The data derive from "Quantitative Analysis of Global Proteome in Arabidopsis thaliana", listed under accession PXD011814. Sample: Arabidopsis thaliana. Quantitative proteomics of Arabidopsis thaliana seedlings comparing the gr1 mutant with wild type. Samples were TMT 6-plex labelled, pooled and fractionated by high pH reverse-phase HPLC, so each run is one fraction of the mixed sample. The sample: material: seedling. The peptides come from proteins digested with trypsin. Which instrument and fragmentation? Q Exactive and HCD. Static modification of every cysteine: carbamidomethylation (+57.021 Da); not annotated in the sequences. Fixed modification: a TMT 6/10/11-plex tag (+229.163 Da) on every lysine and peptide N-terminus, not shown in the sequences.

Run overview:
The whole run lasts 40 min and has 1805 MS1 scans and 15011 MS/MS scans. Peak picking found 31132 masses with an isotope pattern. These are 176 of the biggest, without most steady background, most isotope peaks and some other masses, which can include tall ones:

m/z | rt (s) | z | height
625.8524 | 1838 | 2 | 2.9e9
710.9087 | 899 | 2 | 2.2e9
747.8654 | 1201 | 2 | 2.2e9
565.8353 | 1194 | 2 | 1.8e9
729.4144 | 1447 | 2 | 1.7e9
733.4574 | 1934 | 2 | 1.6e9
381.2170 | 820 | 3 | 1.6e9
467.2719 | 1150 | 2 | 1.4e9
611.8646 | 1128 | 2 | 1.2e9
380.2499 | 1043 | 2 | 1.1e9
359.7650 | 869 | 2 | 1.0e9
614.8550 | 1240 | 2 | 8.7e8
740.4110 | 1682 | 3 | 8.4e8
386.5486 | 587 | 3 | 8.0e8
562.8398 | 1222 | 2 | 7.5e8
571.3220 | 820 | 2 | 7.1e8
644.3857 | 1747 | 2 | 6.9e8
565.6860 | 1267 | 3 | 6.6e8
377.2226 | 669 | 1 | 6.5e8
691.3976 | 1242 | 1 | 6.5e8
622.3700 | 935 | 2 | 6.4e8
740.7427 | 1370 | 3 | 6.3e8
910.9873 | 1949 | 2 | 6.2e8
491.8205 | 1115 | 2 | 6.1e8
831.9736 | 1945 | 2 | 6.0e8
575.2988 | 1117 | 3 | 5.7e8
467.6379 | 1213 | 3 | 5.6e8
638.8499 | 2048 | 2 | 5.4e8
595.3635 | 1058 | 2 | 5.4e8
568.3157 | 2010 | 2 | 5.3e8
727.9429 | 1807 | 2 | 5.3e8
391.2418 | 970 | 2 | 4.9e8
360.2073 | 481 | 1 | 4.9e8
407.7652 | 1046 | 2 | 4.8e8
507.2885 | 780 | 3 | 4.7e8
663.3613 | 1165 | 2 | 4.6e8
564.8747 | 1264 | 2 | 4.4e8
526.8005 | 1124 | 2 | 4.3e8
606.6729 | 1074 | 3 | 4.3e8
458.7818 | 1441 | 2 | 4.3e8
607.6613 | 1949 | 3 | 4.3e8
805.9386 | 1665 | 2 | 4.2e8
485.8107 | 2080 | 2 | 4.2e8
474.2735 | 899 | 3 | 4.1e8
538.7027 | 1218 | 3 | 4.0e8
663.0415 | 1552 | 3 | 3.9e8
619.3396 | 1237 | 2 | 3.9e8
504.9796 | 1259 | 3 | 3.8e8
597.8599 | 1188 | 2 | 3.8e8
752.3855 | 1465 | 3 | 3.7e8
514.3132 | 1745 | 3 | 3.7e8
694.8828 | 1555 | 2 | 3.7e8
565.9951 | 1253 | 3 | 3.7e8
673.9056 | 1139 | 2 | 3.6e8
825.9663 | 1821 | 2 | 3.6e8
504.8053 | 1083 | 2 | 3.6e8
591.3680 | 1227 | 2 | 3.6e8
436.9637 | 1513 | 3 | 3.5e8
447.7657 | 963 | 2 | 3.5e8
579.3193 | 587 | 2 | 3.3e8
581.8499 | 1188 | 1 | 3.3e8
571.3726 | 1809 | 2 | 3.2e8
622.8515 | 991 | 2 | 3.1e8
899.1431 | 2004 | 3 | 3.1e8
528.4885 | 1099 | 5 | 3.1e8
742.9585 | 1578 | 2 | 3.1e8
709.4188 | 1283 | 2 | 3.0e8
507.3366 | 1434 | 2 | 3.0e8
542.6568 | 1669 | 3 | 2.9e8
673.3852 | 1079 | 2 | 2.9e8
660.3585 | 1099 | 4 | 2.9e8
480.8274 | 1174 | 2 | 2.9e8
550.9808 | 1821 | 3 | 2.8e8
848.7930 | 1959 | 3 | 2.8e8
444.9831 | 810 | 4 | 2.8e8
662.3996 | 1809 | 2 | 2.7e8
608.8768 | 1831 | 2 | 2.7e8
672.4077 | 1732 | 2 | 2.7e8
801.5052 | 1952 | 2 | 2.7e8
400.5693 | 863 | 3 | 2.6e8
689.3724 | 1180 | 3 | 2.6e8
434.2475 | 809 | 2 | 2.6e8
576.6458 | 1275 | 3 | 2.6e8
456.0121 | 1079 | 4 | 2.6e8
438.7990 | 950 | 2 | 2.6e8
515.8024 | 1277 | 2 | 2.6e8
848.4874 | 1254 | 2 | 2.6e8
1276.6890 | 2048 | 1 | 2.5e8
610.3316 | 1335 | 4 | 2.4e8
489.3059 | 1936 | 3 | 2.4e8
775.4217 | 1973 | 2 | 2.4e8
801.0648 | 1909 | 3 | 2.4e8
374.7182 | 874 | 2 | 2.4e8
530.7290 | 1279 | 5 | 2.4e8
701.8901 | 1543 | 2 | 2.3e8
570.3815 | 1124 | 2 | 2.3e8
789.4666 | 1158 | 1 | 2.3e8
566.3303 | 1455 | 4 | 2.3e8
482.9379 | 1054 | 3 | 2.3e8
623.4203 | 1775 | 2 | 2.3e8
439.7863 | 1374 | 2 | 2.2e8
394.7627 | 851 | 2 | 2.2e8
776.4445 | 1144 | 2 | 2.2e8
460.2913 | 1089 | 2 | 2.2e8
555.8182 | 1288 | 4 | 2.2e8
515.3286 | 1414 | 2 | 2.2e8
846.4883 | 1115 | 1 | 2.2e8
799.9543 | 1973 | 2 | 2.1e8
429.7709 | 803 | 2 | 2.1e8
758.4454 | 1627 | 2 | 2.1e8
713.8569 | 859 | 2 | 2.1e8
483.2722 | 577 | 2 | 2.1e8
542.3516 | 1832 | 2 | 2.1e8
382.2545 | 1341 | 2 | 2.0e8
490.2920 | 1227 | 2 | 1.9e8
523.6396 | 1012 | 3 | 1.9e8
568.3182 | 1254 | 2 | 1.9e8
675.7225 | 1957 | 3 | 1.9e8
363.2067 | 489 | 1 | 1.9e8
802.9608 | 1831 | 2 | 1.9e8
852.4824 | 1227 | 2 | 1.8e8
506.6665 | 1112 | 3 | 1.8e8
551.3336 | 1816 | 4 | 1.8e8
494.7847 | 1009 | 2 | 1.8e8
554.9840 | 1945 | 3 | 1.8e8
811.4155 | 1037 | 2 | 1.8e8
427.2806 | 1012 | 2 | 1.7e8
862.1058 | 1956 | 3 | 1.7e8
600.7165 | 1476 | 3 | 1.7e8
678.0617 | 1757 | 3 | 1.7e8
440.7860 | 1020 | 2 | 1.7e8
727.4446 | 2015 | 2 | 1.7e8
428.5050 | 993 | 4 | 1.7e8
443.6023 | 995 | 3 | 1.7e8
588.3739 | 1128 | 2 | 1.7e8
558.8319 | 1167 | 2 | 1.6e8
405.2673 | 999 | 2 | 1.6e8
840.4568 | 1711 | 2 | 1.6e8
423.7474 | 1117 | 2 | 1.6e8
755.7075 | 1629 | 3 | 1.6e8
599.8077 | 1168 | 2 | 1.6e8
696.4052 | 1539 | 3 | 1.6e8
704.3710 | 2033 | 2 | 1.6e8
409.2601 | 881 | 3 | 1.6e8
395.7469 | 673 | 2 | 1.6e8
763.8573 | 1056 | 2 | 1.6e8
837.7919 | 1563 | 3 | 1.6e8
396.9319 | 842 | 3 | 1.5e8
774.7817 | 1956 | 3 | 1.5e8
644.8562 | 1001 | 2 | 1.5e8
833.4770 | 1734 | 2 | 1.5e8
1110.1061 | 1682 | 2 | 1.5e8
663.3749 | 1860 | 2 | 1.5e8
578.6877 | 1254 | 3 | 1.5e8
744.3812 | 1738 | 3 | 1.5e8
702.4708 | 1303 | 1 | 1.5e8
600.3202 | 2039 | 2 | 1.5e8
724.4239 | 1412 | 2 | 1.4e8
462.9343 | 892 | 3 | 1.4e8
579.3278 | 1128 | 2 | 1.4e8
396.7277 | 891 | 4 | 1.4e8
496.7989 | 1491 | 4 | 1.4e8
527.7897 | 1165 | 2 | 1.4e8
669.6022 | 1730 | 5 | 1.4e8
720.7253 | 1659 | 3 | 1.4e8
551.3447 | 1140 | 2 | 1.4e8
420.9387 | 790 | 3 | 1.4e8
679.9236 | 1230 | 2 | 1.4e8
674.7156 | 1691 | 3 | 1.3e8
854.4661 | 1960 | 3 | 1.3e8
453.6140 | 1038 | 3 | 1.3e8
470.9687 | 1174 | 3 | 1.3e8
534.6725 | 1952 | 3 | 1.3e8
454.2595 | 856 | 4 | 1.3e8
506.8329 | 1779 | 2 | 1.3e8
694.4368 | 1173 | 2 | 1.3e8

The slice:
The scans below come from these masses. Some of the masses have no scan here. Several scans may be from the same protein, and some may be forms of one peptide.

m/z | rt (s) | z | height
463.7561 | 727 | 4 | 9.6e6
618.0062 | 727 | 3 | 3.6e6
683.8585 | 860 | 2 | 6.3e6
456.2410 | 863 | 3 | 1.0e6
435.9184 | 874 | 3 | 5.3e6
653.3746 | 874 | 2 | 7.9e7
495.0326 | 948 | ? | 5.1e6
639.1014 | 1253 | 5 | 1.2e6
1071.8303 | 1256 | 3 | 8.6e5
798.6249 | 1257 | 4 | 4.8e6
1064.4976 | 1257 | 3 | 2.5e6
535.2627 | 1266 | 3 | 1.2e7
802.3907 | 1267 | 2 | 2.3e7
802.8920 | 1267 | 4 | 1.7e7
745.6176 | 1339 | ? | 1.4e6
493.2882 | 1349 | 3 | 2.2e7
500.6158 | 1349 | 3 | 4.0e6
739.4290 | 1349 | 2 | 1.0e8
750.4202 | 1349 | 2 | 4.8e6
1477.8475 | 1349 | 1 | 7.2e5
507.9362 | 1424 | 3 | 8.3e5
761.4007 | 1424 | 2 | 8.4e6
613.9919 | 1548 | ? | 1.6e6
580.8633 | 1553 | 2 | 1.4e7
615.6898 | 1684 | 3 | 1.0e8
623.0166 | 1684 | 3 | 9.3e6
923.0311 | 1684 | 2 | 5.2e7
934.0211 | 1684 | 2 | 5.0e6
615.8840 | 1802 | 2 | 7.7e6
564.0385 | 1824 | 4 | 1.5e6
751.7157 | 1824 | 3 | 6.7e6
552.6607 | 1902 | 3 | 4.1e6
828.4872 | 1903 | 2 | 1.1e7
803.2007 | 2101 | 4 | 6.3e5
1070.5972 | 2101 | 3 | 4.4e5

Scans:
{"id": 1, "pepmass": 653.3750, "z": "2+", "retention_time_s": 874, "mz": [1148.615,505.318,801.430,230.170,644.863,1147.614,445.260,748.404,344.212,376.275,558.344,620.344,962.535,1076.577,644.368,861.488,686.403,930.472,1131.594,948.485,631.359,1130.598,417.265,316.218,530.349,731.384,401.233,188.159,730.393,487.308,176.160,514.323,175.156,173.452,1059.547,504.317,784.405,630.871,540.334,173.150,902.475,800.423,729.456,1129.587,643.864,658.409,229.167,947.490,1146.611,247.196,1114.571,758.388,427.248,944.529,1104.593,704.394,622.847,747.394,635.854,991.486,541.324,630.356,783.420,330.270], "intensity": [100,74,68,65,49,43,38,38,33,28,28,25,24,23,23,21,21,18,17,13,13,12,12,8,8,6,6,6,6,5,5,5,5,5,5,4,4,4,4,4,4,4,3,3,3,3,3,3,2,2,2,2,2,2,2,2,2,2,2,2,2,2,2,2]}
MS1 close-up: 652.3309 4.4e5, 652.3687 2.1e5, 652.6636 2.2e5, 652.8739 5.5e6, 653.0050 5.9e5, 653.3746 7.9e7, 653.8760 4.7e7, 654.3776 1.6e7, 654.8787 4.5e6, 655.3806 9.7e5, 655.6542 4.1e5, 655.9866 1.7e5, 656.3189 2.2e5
What it could be:
1) NTIQDEK, 99%
Protein: Heat shock 70 kDa protein 1 (HSP70-1, P22953)
Fragment ions:
* 376.275 = y1+
* 505.318 = y2+
* 620.344 = y3+
* 748.404 = y4+
* 861.488 = y5+
* 962.535 = y6+
* 344.212 = b1+
* 445.260 = b2+
* 558.344 = b3+
* 686.403 = b4+
* 801.430 = b5+
* 930.472 = b6+
* 487.308 = y2-H2O+
* 730.393 = y4-H2O+
* 731.384 = y4-NH3+
* 944.529 = y6-H2O+
* 427.248 = b2-H2O+
* 540.334 = b3-H2O+
* 783.420 = b5-H2O+
* 784.405 = b5-NH3+
* 316.218 = a1+
* 417.265 = a2+
* 530.349 = a3+
* 658.409 = a4+
* 902.475 = a6+
* 644.368 = parent-H2O++
* 644.863 = parent-NH3++
* 230.170 = tag ion

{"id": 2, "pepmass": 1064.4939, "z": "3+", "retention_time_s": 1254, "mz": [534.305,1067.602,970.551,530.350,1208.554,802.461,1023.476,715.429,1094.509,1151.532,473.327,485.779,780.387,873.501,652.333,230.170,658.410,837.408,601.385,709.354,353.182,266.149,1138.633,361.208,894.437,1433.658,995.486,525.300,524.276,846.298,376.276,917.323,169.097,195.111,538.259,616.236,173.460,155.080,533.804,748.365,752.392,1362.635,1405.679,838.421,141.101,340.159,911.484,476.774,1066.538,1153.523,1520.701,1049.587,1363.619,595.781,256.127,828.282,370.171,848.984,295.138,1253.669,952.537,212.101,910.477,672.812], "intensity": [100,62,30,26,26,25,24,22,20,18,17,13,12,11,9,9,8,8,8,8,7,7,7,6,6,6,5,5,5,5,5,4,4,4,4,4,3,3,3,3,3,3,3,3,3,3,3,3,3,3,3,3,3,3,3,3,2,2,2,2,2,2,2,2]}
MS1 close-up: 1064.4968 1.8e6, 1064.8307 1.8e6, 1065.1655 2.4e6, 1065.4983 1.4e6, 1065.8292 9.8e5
What it could be:
1) MYQGAGGEAGGPGASGMDDDAPPASGGAGPK, 99%
Protein: Heat shock 70 kDa protein 1 (HSP70-1, P22953)
Fragment ions:
* 376.276 = y1+
* 473.327 = y2+
* 530.350 = y3+
* 601.385 = y4+
* 658.410 = y5+
* 715.429 = y6+
* 802.461 = y7+
* 873.501 = y8+
* 970.551 = y9+
* 485.779 = y9++
* 1067.602 = y10+
* 534.305 = y10++
* 1138.633 = y11+
* 1253.669 = y12+
* 361.208 = b1+
* 524.276 = b2+
* 652.333 = b3+
* 709.354 = b4+
* 780.387 = b5+
* 837.408 = b6+
* 894.437 = b7+
* 1023.476 = b8+
* 1094.509 = b9+
* 1151.532 = b10+
* 1208.554 = b11+
* 1362.635 = b13+
* 1433.658 = b14+
* 1520.701 = b15+
* 952.537 = y9-H2O+
* 476.774 = y9-H2O++
* 1049.587 = y10-H2O+
* 525.300 = y10-H2O++
* 752.392 = a5+
* 995.486 = a8+
* 1405.679 = a14+
* 141.101 = internal AP-CO
* 155.080 = internal GP
* 169.097 = internal AP
* 195.111 = internal PP
* 212.101 = internal GGP
* 256.127 = internal PAS
* 266.149 = internal APP
* 353.182 = internal PPAS
* 370.171 = internal PGASG
* 230.170 = tag ion

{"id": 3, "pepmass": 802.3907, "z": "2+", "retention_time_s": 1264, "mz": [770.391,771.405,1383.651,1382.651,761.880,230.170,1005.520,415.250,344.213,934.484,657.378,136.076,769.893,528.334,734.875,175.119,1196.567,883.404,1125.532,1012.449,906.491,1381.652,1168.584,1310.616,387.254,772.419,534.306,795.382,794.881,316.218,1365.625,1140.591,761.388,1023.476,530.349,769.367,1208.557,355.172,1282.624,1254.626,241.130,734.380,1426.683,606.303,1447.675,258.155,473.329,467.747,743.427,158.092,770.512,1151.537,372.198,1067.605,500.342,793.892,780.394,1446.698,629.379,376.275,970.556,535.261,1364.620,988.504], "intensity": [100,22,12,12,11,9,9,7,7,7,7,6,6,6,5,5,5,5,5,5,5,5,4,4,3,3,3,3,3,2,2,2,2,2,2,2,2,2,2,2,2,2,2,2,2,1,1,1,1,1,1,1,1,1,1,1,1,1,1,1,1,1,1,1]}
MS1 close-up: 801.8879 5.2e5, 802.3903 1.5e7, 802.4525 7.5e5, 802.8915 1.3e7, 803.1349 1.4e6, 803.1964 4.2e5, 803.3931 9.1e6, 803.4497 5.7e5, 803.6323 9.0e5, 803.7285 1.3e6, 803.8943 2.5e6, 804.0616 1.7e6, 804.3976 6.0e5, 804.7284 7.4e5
What it could be:
1) NALENYAYNM(+15.99)R, 99%
Protein: Heat shock 70 kDa protein 1 (HSP70-1, P22953) (or a close relative)
Fragment ions:
* 175.119 = y1+
* 344.213 = b1+
* 415.250 = b2+
* 528.334 = b3+
* 657.378 = b4+
* 934.484 = b6+
* 1005.520 = b7+
* 1168.584 = b8+
* 1282.624 = b9+
* 158.092 = y1-NH3+
* 258.155 = y2-CH4SO+
* 372.198 = y3-CH4SO+
* 535.261 = y4-CH4SO+
* 606.303 = y5-CH4SO+
* 769.367 = y6-CH4SO+
* 883.404 = y7-CH4SO+
* 1012.449 = y8-CH4SO+
* 1125.532 = y9-CH4SO+
* 1196.567 = y10-CH4SO+
* 316.218 = a1+
* 387.254 = a2+
* 500.342 = a3+
* 629.379 = a4+
* 906.491 = a6+
* 1140.591 = a8+
* 1254.626 = a9+
* 770.391 = parent-CH4SO++
* 136.076 = Imm-Y
* 230.170 = tag ion

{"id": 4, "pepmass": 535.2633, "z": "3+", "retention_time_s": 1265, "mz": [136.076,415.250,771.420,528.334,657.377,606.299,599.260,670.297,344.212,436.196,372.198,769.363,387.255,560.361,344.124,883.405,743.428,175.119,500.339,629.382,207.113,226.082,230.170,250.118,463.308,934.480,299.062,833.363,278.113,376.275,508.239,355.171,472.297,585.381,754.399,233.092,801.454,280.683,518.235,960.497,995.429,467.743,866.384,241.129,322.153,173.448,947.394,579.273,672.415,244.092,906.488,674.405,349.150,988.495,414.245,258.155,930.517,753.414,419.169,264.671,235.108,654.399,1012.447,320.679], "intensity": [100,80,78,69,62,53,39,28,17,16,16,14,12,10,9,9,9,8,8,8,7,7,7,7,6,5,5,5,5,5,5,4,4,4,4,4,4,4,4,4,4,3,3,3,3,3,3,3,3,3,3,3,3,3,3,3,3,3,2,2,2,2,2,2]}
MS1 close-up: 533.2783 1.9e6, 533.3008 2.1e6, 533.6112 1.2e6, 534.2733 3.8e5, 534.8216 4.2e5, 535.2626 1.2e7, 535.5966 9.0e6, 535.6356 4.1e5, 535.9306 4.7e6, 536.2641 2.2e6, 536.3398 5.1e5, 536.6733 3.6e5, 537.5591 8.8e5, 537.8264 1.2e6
Same neutral mass as scan 3, at another charge and at about the same time. Shared peaks include that scan's b1+, b2+, b3+, b4+, b6+ and y1+.
What it could be:
1) NALENYAYNM(+15.99)R, 99%
Protein: Heat shock 70 kDa protein 1 (HSP70-1, P22953) (or a close relative)
Fragment ions:
* 175.119 = y1+
* 322.153 = y2+
* 436.196 = y3+
* 599.260 = y4+
* 670.297 = y5+
* 833.363 = y6+
* 947.394 = y7+
* 344.212 = b1+
* 415.250 = b2+
* 528.334 = b3+
* 657.377 = b4+
* 771.420 = b5+
* 934.480 = b6+
* 258.155 = y2-CH4SO+
* 372.198 = y3-CH4SO+
* 419.169 = y3-NH3+
* 606.299 = y5-CH4SO+
* 769.363 = y6-CH4SO+
* 883.405 = y7-CH4SO+
* 1012.447 = y8-CH4SO+
* 753.414 = b5-H2O+
* 754.399 = b5-NH3+
* 988.495 = b7-NH3+
* 387.255 = a2+
* 500.339 = a3+
* 629.382 = a4+
* 743.428 = a5+
* 906.488 = a6+
* 207.113 = internal YA-CO
* 226.082 = internal EN-H2O
* 235.108 = internal YA
* 244.092 = internal EN
* 250.118 = internal NY-CO
* 278.113 = internal NY
* 349.150 = internal NYA
* 136.076 = Imm-Y
* 230.170 = tag ion

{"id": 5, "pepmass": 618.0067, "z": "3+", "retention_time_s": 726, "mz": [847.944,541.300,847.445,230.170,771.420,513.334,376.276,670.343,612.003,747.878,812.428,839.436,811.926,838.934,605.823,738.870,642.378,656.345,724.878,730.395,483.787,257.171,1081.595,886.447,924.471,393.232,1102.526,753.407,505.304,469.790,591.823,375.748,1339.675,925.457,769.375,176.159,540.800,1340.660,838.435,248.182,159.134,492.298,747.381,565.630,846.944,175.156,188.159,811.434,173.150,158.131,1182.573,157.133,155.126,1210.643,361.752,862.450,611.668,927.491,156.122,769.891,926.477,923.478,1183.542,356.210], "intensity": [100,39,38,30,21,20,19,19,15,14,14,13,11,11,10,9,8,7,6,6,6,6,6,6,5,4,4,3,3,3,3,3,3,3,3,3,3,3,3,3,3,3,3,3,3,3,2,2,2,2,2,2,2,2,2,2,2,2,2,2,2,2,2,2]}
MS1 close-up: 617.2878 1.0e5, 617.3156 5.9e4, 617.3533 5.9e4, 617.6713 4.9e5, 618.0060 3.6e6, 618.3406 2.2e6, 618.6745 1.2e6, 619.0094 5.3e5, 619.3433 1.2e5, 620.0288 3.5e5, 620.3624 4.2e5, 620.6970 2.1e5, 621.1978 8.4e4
What it could be:
1) YKSEDEEHK, 99%
Protein: Heat shock 70 kDa protein 1 (HSP70-1, P22953) (or a close relative)
Fragment ions:
* 376.276 = y1+
* 513.334 = y2+
* 257.171 = y2++
* 642.378 = y3+
* 771.420 = y4+
* 886.447 = y5+
* 1102.526 = y7+
* 730.395 = y8++
* 393.232 = b1+
* 375.748 = b2++
* 483.787 = b4++
* 1081.595 = b5+
* 541.300 = b5++
* 1210.643 = b6+
* 605.823 = b6++
* 1339.675 = b7+
* 670.343 = b7++
* 738.870 = b8++
* 753.407 = y4-H2O+
* 612.003 = parent-H2O+++
* 230.170 = tag ion

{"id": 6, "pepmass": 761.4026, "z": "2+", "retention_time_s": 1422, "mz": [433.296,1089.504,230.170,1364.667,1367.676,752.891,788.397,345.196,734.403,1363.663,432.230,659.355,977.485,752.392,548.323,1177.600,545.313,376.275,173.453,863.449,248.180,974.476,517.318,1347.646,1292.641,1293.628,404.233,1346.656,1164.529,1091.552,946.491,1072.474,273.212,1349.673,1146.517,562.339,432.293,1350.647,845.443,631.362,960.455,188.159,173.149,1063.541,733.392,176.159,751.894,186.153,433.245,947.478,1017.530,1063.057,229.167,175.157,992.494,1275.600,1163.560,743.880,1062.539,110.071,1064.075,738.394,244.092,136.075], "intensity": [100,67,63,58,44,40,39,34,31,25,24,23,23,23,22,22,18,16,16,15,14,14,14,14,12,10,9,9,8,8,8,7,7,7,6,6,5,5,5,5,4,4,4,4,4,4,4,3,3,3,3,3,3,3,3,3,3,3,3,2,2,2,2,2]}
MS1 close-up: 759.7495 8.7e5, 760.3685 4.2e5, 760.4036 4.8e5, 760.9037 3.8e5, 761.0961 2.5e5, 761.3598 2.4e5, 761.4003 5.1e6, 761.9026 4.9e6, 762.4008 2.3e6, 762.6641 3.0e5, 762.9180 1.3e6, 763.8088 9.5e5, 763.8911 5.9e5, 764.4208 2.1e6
What it could be:
1) DSLNEWDGK, 99%
Protein: Glutamate decarboxylase (AT9943_LOCUS11328, A0A7G2ER20)
Fragment ions:
* 376.275 = y1+
* 433.296 = y2+
* 548.323 = y3+
* 734.403 = y4+
* 863.449 = y5+
* 977.485 = y6+
* 1177.600 = y8+
* 345.196 = b1+
* 432.230 = b2+
* 545.313 = b3+
* 659.355 = b4+
* 788.397 = b5+
* 974.476 = b6+
* 1089.504 = b7+
* 1146.517 = b8+
* 960.455 = y6-NH3+
* 1072.474 = b7-NH3+
* 404.233 = a2+
* 517.318 = a3+
* 631.362 = a4+
* 752.392 = parent-H2O++
* 752.891 = parent-NH3++
* 244.092 = internal NE
* 230.170 = tag ion

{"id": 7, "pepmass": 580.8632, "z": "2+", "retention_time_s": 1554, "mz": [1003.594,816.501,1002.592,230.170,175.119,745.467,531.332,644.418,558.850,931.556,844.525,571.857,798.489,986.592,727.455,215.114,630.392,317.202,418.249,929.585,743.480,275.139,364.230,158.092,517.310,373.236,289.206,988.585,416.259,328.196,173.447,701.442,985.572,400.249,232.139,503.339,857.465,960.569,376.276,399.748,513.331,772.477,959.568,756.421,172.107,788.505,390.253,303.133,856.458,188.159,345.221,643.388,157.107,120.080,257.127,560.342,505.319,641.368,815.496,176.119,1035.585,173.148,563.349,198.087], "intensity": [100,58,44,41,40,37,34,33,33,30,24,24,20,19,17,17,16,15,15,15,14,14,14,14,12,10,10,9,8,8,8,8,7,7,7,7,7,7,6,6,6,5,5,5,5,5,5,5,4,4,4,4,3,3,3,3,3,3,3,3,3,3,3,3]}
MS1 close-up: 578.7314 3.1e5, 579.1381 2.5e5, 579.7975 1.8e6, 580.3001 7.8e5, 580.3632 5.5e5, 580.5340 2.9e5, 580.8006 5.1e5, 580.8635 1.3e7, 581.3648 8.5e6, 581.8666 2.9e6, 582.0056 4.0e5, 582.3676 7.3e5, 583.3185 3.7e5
What it could be:
1) STLLTAIGR, 99%
Protein: ABC transporter F family member 1 (ABCF1, Q9FJH6)
Fragment ions:
* 175.119 = y1+
* 232.139 = y2+
* 345.221 = y3+
* 416.259 = y4+
* 517.310 = y5+
* 630.392 = y6+
* 743.480 = y7+
* 844.525 = y8+
* 317.202 = b1+
* 418.249 = b2+
* 531.332 = b3+
* 644.418 = b4+
* 745.467 = b5+
* 816.501 = b6+
* 929.585 = b7+
* 157.107 = y1-H2O+
* 158.092 = y1-NH3+
* 215.114 = y2-NH3+
* 328.196 = y3-NH3+
* 727.455 = b5-H2O+
* 798.489 = b6-H2O+
* 289.206 = a1+
* 390.253 = a2+
* 503.339 = a3+
* 788.505 = a6+
* 571.857 = parent-H2O++
* 230.170 = tag ion

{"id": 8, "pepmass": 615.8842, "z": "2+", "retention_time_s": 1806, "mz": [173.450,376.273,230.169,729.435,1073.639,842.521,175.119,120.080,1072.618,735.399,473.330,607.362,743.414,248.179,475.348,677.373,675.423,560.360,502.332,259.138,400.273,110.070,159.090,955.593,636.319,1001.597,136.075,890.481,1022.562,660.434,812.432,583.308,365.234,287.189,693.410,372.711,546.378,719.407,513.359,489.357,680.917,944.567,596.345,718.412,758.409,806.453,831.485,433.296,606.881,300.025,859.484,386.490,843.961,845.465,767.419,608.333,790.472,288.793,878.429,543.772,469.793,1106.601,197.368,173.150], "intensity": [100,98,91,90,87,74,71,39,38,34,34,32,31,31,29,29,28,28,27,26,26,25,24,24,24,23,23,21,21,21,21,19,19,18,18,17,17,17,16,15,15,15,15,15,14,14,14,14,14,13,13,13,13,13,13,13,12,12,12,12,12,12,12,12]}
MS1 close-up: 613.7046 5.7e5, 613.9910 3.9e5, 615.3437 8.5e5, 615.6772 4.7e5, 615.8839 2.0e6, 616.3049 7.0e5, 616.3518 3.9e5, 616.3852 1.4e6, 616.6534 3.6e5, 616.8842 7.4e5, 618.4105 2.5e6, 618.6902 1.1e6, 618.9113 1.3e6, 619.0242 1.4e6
What it could be:
1) GLISEIITR, 99%
Protein: Nucleoside diphosphate kinase IV, chloroplastic/mitochondrial (NDK4, Q8LAH8)
Fragment ions:
* 175.119 = y1+
* 502.332 = y4+
* 718.412 = y6+
* 831.485 = y7+
* 944.567 = y8+
* 287.189 = b1+
* 400.273 = b2+
* 513.359 = b3+
* 729.435 = b5+
* 842.521 = b6+
* 955.593 = b7+
* 259.138 = y2-NH3+
* 606.881 = parent-H2O++
* 607.362 = parent-NH3++
* 230.169 = tag ion

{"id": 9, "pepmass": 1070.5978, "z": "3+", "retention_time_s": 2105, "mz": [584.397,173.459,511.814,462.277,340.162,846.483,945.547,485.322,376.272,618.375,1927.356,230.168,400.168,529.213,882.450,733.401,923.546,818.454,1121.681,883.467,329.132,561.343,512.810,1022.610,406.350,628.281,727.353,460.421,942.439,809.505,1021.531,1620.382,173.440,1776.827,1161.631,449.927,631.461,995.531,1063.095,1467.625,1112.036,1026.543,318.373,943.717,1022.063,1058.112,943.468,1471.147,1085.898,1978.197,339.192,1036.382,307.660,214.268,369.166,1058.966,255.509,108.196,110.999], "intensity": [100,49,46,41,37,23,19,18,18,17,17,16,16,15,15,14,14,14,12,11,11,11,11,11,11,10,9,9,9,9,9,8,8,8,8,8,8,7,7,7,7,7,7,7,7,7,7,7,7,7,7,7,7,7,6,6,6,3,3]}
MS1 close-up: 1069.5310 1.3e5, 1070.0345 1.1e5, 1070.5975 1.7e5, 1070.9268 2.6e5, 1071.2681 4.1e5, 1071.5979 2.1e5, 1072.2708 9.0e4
What it could be:
1) LAAVPQNVVVLTPDNFDEIVLDQNK, 99%
Protein: Protein disulfide-isomerase like 2-1 (PDIL2-1, O22263)
Fragment ions:
* 376.272 = y1+
* 618.375 = y3+
* 733.401 = y4+
* 846.483 = y5+
* 945.547 = y6+
* 995.531 = y15++
* 485.322 = b3+
* 584.397 = b4+
* 809.505 = b6+
* 923.546 = b7+
* 1022.610 = b8+
* 1121.681 = b9+
* 340.162 = internal PQN
* 230.168 = tag ion

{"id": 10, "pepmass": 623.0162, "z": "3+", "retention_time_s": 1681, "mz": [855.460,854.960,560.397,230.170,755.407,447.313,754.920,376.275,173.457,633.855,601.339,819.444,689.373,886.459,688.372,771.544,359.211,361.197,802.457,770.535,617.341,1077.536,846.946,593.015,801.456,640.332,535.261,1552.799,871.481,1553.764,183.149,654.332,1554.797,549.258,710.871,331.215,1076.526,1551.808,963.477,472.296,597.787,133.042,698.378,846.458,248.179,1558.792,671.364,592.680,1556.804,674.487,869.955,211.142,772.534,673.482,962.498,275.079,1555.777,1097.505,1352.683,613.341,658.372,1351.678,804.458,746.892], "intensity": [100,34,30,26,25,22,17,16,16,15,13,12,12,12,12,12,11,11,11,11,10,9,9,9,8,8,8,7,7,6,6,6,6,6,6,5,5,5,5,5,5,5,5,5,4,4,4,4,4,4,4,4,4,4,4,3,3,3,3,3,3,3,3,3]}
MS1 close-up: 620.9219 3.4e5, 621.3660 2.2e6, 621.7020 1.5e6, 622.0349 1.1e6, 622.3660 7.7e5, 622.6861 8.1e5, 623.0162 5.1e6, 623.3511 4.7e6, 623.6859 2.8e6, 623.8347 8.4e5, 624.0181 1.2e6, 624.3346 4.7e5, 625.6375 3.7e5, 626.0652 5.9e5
What it could be: none found

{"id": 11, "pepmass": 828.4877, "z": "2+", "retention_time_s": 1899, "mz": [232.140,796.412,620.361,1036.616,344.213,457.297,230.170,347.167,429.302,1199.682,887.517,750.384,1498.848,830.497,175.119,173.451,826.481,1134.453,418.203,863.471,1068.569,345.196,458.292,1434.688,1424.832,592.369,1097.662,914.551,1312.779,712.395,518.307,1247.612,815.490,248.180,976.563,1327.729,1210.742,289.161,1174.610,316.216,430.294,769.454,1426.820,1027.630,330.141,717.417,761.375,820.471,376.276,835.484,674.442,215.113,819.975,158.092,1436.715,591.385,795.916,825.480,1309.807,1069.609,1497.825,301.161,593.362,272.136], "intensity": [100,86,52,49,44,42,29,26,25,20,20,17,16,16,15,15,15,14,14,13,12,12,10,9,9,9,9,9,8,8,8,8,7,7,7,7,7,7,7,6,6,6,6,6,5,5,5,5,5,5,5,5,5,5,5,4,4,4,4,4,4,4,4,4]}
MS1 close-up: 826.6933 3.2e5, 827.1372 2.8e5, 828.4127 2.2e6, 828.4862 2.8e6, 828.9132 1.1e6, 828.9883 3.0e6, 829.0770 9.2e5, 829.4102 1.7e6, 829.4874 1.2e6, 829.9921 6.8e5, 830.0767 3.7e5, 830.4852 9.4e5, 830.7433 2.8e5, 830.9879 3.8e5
What it could be:
1) NIYPIGPLIVN(+0.98)GR, 99%
Protein: UDP-glycosyltransferase 88A1 (UGT88A1, Q9LK73)
Fragment ions:
* 175.119 = y1+
* 232.140 = y2+
* 347.167 = y3+
* 769.454 = y7+
* 826.481 = y8+
* 1036.616 = y10+
* 1199.682 = y11+
* 344.213 = b1+
* 457.297 = b2+
* 620.361 = b3+
* 717.417 = b4+
* 830.497 = b5+
* 887.517 = b6+
* 1097.662 = b8+
* 1210.742 = b9+
* 1309.807 = b10+
* 1424.832 = b11+
* 158.092 = y1-NH3+
* 215.113 = y2-NH3+
* 330.141 = y3-NH3+
* 316.216 = a1+
* 429.302 = a2+
* 592.369 = a3+
* 819.975 = parent-NH3++
* 591.385 = internal PIGPLI
* 230.170 = tag ion
* 820.471 = parent-NH3++ 13C

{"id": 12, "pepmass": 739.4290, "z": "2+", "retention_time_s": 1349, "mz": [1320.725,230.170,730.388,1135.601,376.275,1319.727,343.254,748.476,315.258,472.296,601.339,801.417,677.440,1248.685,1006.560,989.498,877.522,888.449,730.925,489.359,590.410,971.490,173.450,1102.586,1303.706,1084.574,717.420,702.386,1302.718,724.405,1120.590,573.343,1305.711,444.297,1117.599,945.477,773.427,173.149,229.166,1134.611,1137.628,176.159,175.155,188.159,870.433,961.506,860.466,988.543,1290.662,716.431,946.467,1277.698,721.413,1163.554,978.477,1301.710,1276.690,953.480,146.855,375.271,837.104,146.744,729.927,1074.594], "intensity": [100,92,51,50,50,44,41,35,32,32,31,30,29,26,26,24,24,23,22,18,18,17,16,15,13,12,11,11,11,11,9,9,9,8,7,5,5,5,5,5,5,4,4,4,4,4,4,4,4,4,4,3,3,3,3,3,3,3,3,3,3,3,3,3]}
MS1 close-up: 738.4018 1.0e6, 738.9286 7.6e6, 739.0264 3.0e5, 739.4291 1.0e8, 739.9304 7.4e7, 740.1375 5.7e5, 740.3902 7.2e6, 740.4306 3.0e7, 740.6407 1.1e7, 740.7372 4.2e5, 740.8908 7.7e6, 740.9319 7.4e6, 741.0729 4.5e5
What it could be:
1) IEEEASTLK, 99%
Protein: Protein disulfide-isomerase like 2-1 (PDIL2-1, O22263)
Fragment ions:
* 376.275 = y1+
* 489.359 = y2+
* 590.410 = y3+
* 677.440 = y4+
* 748.476 = y5+
* 877.522 = y6+
* 1006.560 = y7+
* 1135.601 = y8+
* 343.254 = b1+
* 472.296 = b2+
* 601.339 = b3+
* 730.388 = b4+
* 801.417 = b5+
* 888.449 = b6+
* 989.498 = b7+
* 1102.586 = b8+
* 988.543 = y7-H2O+
* 1117.599 = y8-H2O+
* 870.433 = b6-H2O+
* 971.490 = b7-H2O+
* 1084.574 = b8-H2O+
* 315.258 = a1+
* 444.297 = a2+
* 573.343 = a3+
* 702.386 = a4+
* 773.427 = a5+
* 961.506 = a7+
* 1074.594 = a8+
* 230.170 = tag ion

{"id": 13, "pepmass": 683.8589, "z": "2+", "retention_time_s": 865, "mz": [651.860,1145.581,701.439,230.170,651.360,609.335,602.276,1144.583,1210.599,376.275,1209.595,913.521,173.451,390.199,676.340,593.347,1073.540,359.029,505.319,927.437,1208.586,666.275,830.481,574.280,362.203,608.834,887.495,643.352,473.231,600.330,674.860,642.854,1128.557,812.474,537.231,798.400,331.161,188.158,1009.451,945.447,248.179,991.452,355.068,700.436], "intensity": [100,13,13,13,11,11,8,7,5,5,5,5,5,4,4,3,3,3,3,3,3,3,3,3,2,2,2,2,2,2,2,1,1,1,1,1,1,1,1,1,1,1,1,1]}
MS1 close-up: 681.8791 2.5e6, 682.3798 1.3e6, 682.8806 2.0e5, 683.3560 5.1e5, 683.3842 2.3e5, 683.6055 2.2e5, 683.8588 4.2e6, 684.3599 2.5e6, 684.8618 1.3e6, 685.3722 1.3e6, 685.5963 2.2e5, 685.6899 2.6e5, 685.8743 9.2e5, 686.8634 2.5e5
What it could be:
1) CM(+15.99)EPVEK, 90%
Protein: Heat shock 70 kDa protein 1 (HSP70-1, P22953) (or a close relative)
Fragment ions:
* 376.275 = y1+
* 505.319 = y2+
* 701.439 = y4+
* 830.481 = y5+
* 390.199 = b1+
* 537.231 = b2+
* 666.275 = b3+
* 991.452 = b6+
* 812.474 = y5-H2O+
* 913.521 = y6-CH4SO+
* 602.276 = b3-CH4SO+
* 798.400 = b5-CH4SO+
* 927.437 = b6-CH4SO+
* 362.203 = a1+
* 651.860 = parent-CH4SO++
* 674.860 = parent-H2O++
* 230.170 = tag ion

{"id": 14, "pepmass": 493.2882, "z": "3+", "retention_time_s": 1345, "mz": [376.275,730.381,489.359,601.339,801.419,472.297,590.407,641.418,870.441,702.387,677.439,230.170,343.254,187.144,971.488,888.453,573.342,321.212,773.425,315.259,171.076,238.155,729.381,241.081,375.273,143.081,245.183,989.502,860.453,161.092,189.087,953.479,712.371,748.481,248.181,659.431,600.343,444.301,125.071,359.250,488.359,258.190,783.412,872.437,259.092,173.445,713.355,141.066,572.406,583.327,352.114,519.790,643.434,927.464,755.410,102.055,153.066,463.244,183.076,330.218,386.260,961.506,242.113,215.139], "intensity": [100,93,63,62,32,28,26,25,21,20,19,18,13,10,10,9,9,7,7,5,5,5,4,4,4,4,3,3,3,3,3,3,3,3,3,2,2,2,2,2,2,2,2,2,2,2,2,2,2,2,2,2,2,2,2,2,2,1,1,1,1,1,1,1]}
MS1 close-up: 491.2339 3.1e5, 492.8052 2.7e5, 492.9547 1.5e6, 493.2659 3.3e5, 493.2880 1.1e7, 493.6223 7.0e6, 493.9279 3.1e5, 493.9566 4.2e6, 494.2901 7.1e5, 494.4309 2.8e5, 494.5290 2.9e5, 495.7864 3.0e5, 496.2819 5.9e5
The same neutral mass as scan 12, in a different charge state and at about the same time. Shared peaks include that scan's b5+, b6+, b7+, y1+, y2+, y3+, y4+ and y5+.
What it could be:
1) IEEEASTLK, 99%
Protein: Protein disulfide-isomerase like 2-1 (PDIL2-1, O22263)
Fragment ions:
* 376.275 = y1+
* 489.359 = y2+
* 245.183 = y2++
* 590.407 = y3+
* 677.439 = y4+
* 748.481 = y5+
* 343.254 = b1+
* 472.297 = b2+
* 601.339 = b3+
* 730.381 = b4+
* 801.419 = b5+
* 888.453 = b6+
* 989.502 = b7+
* 359.250 = y1-NH3+
* 659.431 = y4-H2O+
* 330.218 = y4-H2O++
* 583.327 = b3-H2O+
* 712.371 = b4-H2O+
* 783.412 = b5-H2O+
* 870.441 = b6-H2O+
* 971.488 = b7-H2O+
* 315.259 = a1+
* 444.301 = a2+
* 573.342 = a3+
* 702.387 = a4+
* 773.425 = a5+
* 860.453 = a6+
* 961.506 = a7+
* 161.092 = internal ST-CO
* 171.076 = internal ST-H2O
* 187.144 = internal TL-CO
* 189.087 = internal ST
* 215.139 = internal TL
* 241.081 = internal EE-H2O
* 259.092 = internal EE
* 102.055 = Imm-E
* 230.170 = tag ion

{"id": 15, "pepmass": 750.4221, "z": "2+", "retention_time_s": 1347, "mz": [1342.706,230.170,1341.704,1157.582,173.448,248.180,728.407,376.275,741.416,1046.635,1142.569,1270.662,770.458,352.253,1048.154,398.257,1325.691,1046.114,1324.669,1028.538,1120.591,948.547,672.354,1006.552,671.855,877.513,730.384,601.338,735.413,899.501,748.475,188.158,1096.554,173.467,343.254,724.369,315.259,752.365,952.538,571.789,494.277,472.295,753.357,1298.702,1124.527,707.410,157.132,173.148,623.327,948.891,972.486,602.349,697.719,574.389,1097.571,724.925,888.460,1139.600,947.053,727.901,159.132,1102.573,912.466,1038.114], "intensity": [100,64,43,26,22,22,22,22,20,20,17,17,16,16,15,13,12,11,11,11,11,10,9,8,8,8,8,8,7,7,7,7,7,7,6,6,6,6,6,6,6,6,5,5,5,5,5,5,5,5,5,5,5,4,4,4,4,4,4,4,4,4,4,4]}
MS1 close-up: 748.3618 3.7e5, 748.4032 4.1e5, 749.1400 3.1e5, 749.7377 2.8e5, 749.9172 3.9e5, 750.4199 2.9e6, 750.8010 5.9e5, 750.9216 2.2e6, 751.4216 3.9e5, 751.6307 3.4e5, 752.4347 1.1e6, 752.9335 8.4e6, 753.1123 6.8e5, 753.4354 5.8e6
Against scan 12, this peptide measures about 21.99 Da heavier. Recurring here: scan 12's b1+, b2+, b3+, y1+ and y5+. Shifted by that mass: that scan's b4+ to 752.365, y6+ to 899.501, y7+ to 1028.538, y8+ to 1157.582.
What it could be:
1) IEEEASTLK with a sodium ion in place of a proton (+21.982 Da); the site is not settled, 90%
Protein: Protein disulfide-isomerase like 2-1 (PDIL2-1, O22263)
Fragment ions:
* 376.275 = y1+
* 748.475 = y5+
* 899.501 = y6+
* 1028.538 = y7+
* 1157.582 = y8+
* 343.254 = b1+
* 472.295 = b2+
* 601.338 = b3+
* 752.365 = b4+
* 315.259 = a1+
* 724.369 = a4+
* 741.416 = parent-H2O++
* 230.170 = tag ion

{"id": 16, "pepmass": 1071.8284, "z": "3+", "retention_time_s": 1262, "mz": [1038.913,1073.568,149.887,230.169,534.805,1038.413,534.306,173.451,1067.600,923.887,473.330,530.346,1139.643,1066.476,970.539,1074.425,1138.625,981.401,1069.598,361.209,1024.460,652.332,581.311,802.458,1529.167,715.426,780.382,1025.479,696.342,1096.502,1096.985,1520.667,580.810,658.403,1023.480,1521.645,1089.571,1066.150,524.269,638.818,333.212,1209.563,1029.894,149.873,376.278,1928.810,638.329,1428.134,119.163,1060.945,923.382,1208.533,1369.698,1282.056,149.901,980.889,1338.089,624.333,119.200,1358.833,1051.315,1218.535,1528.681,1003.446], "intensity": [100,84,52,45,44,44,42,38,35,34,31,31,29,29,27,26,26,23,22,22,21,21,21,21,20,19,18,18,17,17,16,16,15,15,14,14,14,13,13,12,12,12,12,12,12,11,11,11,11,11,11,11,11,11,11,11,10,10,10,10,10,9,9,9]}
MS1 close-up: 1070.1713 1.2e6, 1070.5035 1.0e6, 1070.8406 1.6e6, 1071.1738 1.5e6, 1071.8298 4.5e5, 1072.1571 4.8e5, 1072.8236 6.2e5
Against scan 2, this peptide measures about 22.00 Da heavier. Recurring here: scan 2's y3+, y5+, y6+, y7+, y9+, y10+, y10++ and y11+.
What it could be:
1) MYQGAGGEAGGPGASGMDDDAPPASGGAGPK plus a sodium ion in place of a proton (+21.982 Da), site not determined, 90%
Protein: Heat shock 70 kDa protein 1 (HSP70-1, P22953)
Fragment ions:
* 376.278 = y1+
* 473.330 = y2+
* 530.346 = y3+
* 658.403 = y5+
* 715.426 = y6+
* 802.458 = y7+
* 970.539 = y9+
* 1067.600 = y10+
* 534.306 = y10++
* 1138.625 = y11+
* 638.329 = y12++
* 1003.446 = y20++
* 361.209 = b1+
* 524.269 = b2+
* 652.332 = b3+
* 780.382 = b5+
* 1023.480 = b8+
* 1208.533 = b11+
* 1520.667 = b15+
* 333.212 = a1+
* 624.333 = a3+
* 1066.150 = parent-NH3+++
* 230.169 = tag ion
* 534.805 = y10++ 13C
* 1066.476 = parent-NH3+++ 13C

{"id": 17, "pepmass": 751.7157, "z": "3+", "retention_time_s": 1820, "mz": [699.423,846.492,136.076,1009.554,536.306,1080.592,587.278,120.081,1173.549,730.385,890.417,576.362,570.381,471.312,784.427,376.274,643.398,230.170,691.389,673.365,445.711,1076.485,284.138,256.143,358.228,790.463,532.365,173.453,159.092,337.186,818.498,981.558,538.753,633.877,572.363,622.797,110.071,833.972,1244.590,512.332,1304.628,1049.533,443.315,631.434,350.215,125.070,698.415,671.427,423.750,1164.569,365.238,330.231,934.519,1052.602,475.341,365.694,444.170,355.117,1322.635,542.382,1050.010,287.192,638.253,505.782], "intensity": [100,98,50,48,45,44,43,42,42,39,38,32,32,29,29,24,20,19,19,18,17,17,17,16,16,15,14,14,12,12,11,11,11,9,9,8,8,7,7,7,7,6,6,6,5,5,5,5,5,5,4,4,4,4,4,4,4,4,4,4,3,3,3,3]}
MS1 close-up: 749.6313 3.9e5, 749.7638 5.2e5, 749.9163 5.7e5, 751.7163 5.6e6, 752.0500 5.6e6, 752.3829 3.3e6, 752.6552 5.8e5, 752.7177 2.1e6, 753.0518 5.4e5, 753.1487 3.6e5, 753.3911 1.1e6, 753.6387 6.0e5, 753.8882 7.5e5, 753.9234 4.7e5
What it could be:
1) GALVEFYAPWCGHCK, 99%
Protein: Protein disulfide-isomerase like 2-1 (PDIL2-1, O22263)
Fragment ions:
* 376.274 = y1+
* 536.306 = y2+
* 673.365 = y3+
* 337.186 = y3++
* 730.385 = y4+
* 365.694 = y4++
* 890.417 = y5+
* 445.711 = y5++
* 538.753 = y6++
* 1173.549 = y7+
* 587.278 = y7++
* 1244.590 = y8+
* 622.797 = y8++
* 287.192 = b1+
* 358.228 = b2+
* 471.312 = b3+
* 570.381 = b4+
* 699.423 = b5+
* 846.492 = b6+
* 1009.554 = b7+
* 1080.592 = b8+
* 330.231 = a2+
* 443.315 = a3+
* 542.382 = a4+
* 671.427 = a5+
* 818.498 = a6+
* 981.558 = a7+
* 1052.602 = a8+
* 256.143 = internal PW-CO
* 284.138 = internal PW
* 355.117 = internal CGH
* 444.170 = internal PWC
* 638.253 = internal PWCGH
* 110.071 = Imm-H
* 120.081 = Imm-F
* 136.076 = Imm-Y
* 159.092 = Imm-W
* 230.170 = tag ion

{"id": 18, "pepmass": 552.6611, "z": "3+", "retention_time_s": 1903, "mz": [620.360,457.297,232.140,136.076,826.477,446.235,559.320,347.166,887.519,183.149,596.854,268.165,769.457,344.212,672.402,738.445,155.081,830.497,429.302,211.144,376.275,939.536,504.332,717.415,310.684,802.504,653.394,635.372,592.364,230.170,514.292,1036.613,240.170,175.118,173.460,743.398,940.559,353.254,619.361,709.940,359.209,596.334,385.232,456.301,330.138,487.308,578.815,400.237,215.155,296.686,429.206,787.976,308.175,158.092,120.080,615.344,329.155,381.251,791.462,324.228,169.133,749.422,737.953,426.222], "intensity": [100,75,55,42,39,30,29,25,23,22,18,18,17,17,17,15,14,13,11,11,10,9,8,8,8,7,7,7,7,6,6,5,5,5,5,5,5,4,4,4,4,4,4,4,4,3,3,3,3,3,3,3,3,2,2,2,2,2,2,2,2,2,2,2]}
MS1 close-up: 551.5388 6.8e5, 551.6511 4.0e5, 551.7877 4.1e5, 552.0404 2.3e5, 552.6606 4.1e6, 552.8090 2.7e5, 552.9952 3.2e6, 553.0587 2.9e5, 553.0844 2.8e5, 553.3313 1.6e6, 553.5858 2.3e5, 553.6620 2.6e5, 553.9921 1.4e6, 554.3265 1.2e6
Same neutral mass as scan 11, in a different charge state and at about the same time. Shared peaks include scan 11's b5+, b6+, y1+, y2+, y3+, y7+, y8+ and y10+.
What it could be:
1) NIYPIGPLIVN(+0.98)GR, 99%
Protein: UDP-glycosyltransferase 88A1 (UGT88A1, Q9LK73)
Fragment ions:
* 175.118 = y1+
* 232.140 = y2+
* 347.166 = y3+
* 446.235 = y4+
* 559.320 = y5+
* 672.402 = y6+
* 769.457 = y7+
* 385.232 = y7++
* 826.477 = y8+
* 1036.613 = y10+
* 344.212 = b1+
* 457.297 = b2+
* 620.360 = b3+
* 717.415 = b4+
* 830.497 = b5+
* 887.519 = b6+
* 158.092 = y1-NH3+
* 329.155 = y3-H2O+
* 330.138 = y3-NH3+
* 429.206 = y4-NH3+
* 429.302 = a2+
* 592.364 = a3+
* 802.504 = a5+
* 155.081 = internal GP
* 183.149 = internal PI-CO
* 211.144 = internal PI
* 268.165 = internal PIG
* 324.228 = internal PLI
* 381.251 = internal IGPL
* 136.076 = Imm-Y
* 230.170 = tag ion

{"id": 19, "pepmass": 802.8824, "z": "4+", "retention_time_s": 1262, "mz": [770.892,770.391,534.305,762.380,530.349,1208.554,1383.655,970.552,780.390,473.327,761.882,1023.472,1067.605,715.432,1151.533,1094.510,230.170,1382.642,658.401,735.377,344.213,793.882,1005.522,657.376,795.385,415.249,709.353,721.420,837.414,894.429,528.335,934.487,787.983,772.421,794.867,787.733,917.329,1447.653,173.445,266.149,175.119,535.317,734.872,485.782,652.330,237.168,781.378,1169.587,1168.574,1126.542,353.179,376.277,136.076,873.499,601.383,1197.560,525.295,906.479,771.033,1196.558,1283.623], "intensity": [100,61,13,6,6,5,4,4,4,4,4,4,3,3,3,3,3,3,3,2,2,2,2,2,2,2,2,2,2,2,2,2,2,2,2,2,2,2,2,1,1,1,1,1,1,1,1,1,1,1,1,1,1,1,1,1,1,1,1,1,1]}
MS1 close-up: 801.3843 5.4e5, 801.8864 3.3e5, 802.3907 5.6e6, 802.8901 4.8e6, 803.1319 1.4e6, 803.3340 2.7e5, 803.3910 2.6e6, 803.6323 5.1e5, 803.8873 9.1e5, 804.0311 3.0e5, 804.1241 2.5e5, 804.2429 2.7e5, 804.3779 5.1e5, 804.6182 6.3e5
What it could be:
1) MYQGAGGEAGGPGASGM(+15.99)DDDAPPASGGAGPK isolated at M+1, 80%
2) MYQGAGGEAGGP(+15.99)GASGMDDDAPPASGGAGPK isolated at M+1, 10%
Protein: Heat shock 70 kDa protein 1 (HSP70-1, P22953)
Fragment ions (first sequence):
* 376.277 = y1+
* 473.327 = y2+
* 237.168 = y2++
* 530.349 = y3+
* 601.383 = y4+
* 658.401 = y5+
* 715.432 = y6+
* 873.499 = y8+
* 970.552 = y9+
* 485.782 = y9++
* 1067.605 = y10+
* 534.305 = y10++
* 652.330 = b3+
* 709.353 = b4+
* 780.390 = b5+
* 837.414 = b6+
* 894.429 = b7+
* 1023.472 = b8+
* 1094.510 = b9+
* 1151.533 = b10+
* 1208.554 = b11+
* 525.295 = y10-H2O++
* 762.380 = b5-H2O+
* 266.149 = internal APP
* 353.179 = internal PPAS
* 136.076 = Imm-Y
* 230.170 = tag ion

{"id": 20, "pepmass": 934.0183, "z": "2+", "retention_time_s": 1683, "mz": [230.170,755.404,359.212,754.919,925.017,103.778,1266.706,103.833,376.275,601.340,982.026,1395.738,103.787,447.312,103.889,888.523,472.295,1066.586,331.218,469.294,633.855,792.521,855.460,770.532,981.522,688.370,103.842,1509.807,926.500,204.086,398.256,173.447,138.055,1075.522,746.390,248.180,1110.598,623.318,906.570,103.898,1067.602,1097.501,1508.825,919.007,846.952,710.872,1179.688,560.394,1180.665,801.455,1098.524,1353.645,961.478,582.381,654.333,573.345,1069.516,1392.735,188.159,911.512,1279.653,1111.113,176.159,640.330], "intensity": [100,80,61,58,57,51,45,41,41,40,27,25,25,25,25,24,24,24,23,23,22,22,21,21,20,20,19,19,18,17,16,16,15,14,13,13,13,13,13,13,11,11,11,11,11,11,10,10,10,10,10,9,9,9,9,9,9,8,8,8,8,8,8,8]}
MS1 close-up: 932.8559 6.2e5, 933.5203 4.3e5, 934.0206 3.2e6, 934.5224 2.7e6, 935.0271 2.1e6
What it could be: not identified

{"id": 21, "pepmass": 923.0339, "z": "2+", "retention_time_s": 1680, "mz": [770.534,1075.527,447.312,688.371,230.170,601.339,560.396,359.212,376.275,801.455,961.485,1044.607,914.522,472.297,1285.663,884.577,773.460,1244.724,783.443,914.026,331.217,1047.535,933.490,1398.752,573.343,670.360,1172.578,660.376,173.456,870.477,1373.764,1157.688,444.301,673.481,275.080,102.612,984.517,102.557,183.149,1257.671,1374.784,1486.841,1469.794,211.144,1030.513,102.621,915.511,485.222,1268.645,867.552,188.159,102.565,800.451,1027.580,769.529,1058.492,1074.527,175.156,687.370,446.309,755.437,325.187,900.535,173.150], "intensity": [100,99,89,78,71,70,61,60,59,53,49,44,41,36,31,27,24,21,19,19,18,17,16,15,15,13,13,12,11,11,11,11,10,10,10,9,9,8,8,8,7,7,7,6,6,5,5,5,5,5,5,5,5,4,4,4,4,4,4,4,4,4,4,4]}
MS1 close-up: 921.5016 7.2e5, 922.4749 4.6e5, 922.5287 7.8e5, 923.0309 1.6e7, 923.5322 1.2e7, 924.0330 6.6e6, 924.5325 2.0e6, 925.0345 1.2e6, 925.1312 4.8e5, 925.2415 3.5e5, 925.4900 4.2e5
What it could be:
1) ELESICNPIIAK, 99%
Protein: Heat shock 70 kDa protein 1 (HSP70-1, P22953) (or a close relative)
Fragment ions:
* 376.275 = y1+
* 447.312 = y2+
* 560.396 = y3+
* 673.481 = y4+
* 770.534 = y5+
* 884.577 = y6+
* 1044.607 = y7+
* 1157.688 = y8+
* 1244.724 = y9+
* 1373.764 = y10+
* 1486.841 = y11+
* 359.212 = b1+
* 472.297 = b2+
* 601.339 = b3+
* 688.371 = b4+
* 801.455 = b5+
* 961.485 = b6+
* 1075.527 = b7+
* 1172.578 = b8+
* 1285.663 = b9+
* 1398.752 = b10+
* 1469.794 = b11+
* 867.552 = y6-NH3+
* 1027.580 = y7-NH3+
* 670.360 = b4-H2O+
* 783.443 = b5-H2O+
* 1058.492 = b7-NH3+
* 1268.645 = b9-NH3+
* 331.217 = a1+
* 444.301 = a2+
* 573.343 = a3+
* 660.376 = a4+
* 773.460 = a5+
* 933.490 = a6+
* 1047.535 = a7+
* 1257.671 = a9+
* 914.026 = parent-H2O++
* 914.522 = parent-NH3++
* 183.149 = internal PI-CO
* 211.144 = internal PI
* 275.080 = internal CN
* 325.187 = internal NPI
* 230.170 = tag ion

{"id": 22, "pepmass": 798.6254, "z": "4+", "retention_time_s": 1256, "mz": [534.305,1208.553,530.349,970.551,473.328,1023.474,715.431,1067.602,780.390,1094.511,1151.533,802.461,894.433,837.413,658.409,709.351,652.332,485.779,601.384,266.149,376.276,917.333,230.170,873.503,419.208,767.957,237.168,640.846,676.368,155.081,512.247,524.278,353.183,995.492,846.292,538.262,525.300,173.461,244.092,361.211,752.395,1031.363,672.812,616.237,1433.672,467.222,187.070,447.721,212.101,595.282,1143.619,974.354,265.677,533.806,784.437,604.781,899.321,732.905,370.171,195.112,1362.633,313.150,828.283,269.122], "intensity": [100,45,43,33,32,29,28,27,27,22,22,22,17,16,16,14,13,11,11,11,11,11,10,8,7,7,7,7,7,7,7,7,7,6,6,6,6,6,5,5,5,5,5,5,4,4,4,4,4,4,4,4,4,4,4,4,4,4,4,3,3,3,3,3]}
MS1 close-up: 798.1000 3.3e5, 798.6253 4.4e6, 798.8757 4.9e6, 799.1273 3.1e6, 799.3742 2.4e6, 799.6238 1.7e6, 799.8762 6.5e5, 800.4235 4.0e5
The same neutral mass as scan 2, at another charge and at about the same time. The peaks in common include scan 2's y5+, y6+, y7+, y8+, y9+, y9++, y10+ and y10++.
What it could be:
1) MYQGAGGEAGGPGASGMDDDAPPASGGAGPK, 99%
Protein: Heat shock 70 kDa protein 1 (HSP70-1, P22953)
Fragment ions:
* 376.276 = y1+
* 473.328 = y2+
* 237.168 = y2++
* 530.349 = y3+
* 265.677 = y3++
* 601.384 = y4+
* 658.409 = y5+
* 715.431 = y6+
* 802.461 = y7+
* 873.503 = y8+
* 970.551 = y9+
* 485.779 = y9++
* 1067.602 = y10+
* 534.305 = y10++
* 361.211 = b1+
* 524.278 = b2+
* 652.332 = b3+
* 709.351 = b4+
* 780.390 = b5+
* 837.413 = b6+
* 894.433 = b7+
* 1023.474 = b8+
* 1094.511 = b9+
* 1151.533 = b10+
* 1208.553 = b11+
* 1362.633 = b13+
* 1433.672 = b14+
* 525.300 = y10-H2O++
* 752.395 = a5+
* 155.081 = internal GP
* 187.070 = internal GE
* 195.112 = internal PP
* 212.101 = internal GGP
* 244.092 = internal GGE
* 266.149 = internal APP
* 269.122 = internal GGPG
* 313.150 = internal PGAS
* 353.183 = internal PPAS
* 370.171 = internal PGASG
* 467.222 = internal PPASGG
* 230.170 = tag ion

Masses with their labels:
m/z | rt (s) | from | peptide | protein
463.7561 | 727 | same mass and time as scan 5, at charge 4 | YKSEDEEHK | HSP70-1 (or a close relative)
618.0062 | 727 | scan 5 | YKSEDEEHK | HSP70-1 (or a close relative)
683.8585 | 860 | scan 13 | CM(+15.99)EPVEK | HSP70-1 (or a close relative)
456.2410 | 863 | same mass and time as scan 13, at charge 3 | CM(+15.99)EPVEK | HSP70-1 (or a close relative)
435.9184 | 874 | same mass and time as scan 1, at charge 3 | NTIQDEK | HSP70-1
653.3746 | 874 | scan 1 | NTIQDEK | HSP70-1
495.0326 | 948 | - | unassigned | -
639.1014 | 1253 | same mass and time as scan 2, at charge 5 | MYQGAGGEAGGPGASGMDDDAPPASGGAGPK | HSP70-1
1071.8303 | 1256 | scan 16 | MYQGAGGEAGGPGASGMDDDAPPASGGAGPK with a sodium ion in place of a proton (+21.982 Da) (unlocalised) | HSP70-1
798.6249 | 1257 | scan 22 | MYQGAGGEAGGPGASGMDDDAPPASGGAGPK | HSP70-1
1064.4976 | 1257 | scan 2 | MYQGAGGEAGGPGASGMDDDAPPASGGAGPK | HSP70-1
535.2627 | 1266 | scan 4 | NALENYAYNM(+15.99)R | HSP70-1 (or a close relative)
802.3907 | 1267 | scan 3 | NALENYAYNM(+15.99)R | HSP70-1 (or a close relative)
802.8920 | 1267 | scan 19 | MYQGAGGEAGGPGASGM(+15.99)DDDAPPASGGAGPK isolated at M+1 (site uncertain) | HSP70-1
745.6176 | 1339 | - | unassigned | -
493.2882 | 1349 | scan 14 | IEEEASTLK | PDIL2-1
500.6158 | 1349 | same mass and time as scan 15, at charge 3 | IEEEASTLK + a sodium ion in place of a proton (+21.982 Da) (site open) | PDIL2-1
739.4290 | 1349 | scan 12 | IEEEASTLK | PDIL2-1
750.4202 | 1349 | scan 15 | IEEEASTLK with a sodium ion in place of a proton (+21.982 Da); the site is not settled | PDIL2-1
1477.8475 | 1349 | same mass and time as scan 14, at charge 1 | IEEEASTLK | PDIL2-1
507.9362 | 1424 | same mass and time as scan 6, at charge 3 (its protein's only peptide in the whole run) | DSLNEWDGK | Glutamate decarboxylase (A0A7G2ER20) (rests on one peptide)
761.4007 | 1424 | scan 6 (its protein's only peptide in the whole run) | DSLNEWDGK | Glutamate decarboxylase (A0A7G2ER20) (rests on one peptide)
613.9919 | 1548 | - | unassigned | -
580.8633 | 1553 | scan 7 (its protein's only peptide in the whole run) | STLLTAIGR | ABCF1 (rests on one peptide)
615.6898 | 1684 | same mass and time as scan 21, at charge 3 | ELESICNPIIAK | HSP70-1 (or a close relative)
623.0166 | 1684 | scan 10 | unassigned | -
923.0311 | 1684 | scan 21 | ELESICNPIIAK | HSP70-1 (or a close relative)
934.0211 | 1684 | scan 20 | unassigned | -
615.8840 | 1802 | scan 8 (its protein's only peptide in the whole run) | GLISEIITR | NDK4 (rests on one peptide)
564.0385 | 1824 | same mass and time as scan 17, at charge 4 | GALVEFYAPWCGHCK | PDIL2-1
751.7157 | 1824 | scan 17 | GALVEFYAPWCGHCK | PDIL2-1
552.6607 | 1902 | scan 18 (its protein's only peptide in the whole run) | NIYPIGPLIVN(+0.98)GR | UGT88A1 (rests on one peptide)
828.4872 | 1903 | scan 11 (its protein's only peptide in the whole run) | NIYPIGPLIVN(+0.98)GR | UGT88A1 (rests on one peptide)
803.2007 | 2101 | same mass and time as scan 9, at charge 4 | LAAVPQNVVVLTPDNFDEIVLDQNK | PDIL2-1
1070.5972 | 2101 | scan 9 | LAAVPQNVVVLTPDNFDEIVLDQNK | PDIL2-1

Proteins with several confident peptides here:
- Scans 1, 2, 3, 4, 5, 13, 16, 19, 21 and 22: 6 peptides of Heat shock 70 kDa protein 1 (HSP70-1, P22953). These scans cover residues 319-325, 531-539, 546-563 and 604-646 of its 651 residues. 4 of the peptides could also come from a close relative.
- Scans 9, 12, 14, 15 and 17: 3 peptides of Protein disulfide-isomerase like 2-1 (PDIL2-1, O22263). These scans cover residues 42-56, 136-160 and 291-299 of its 361 residues.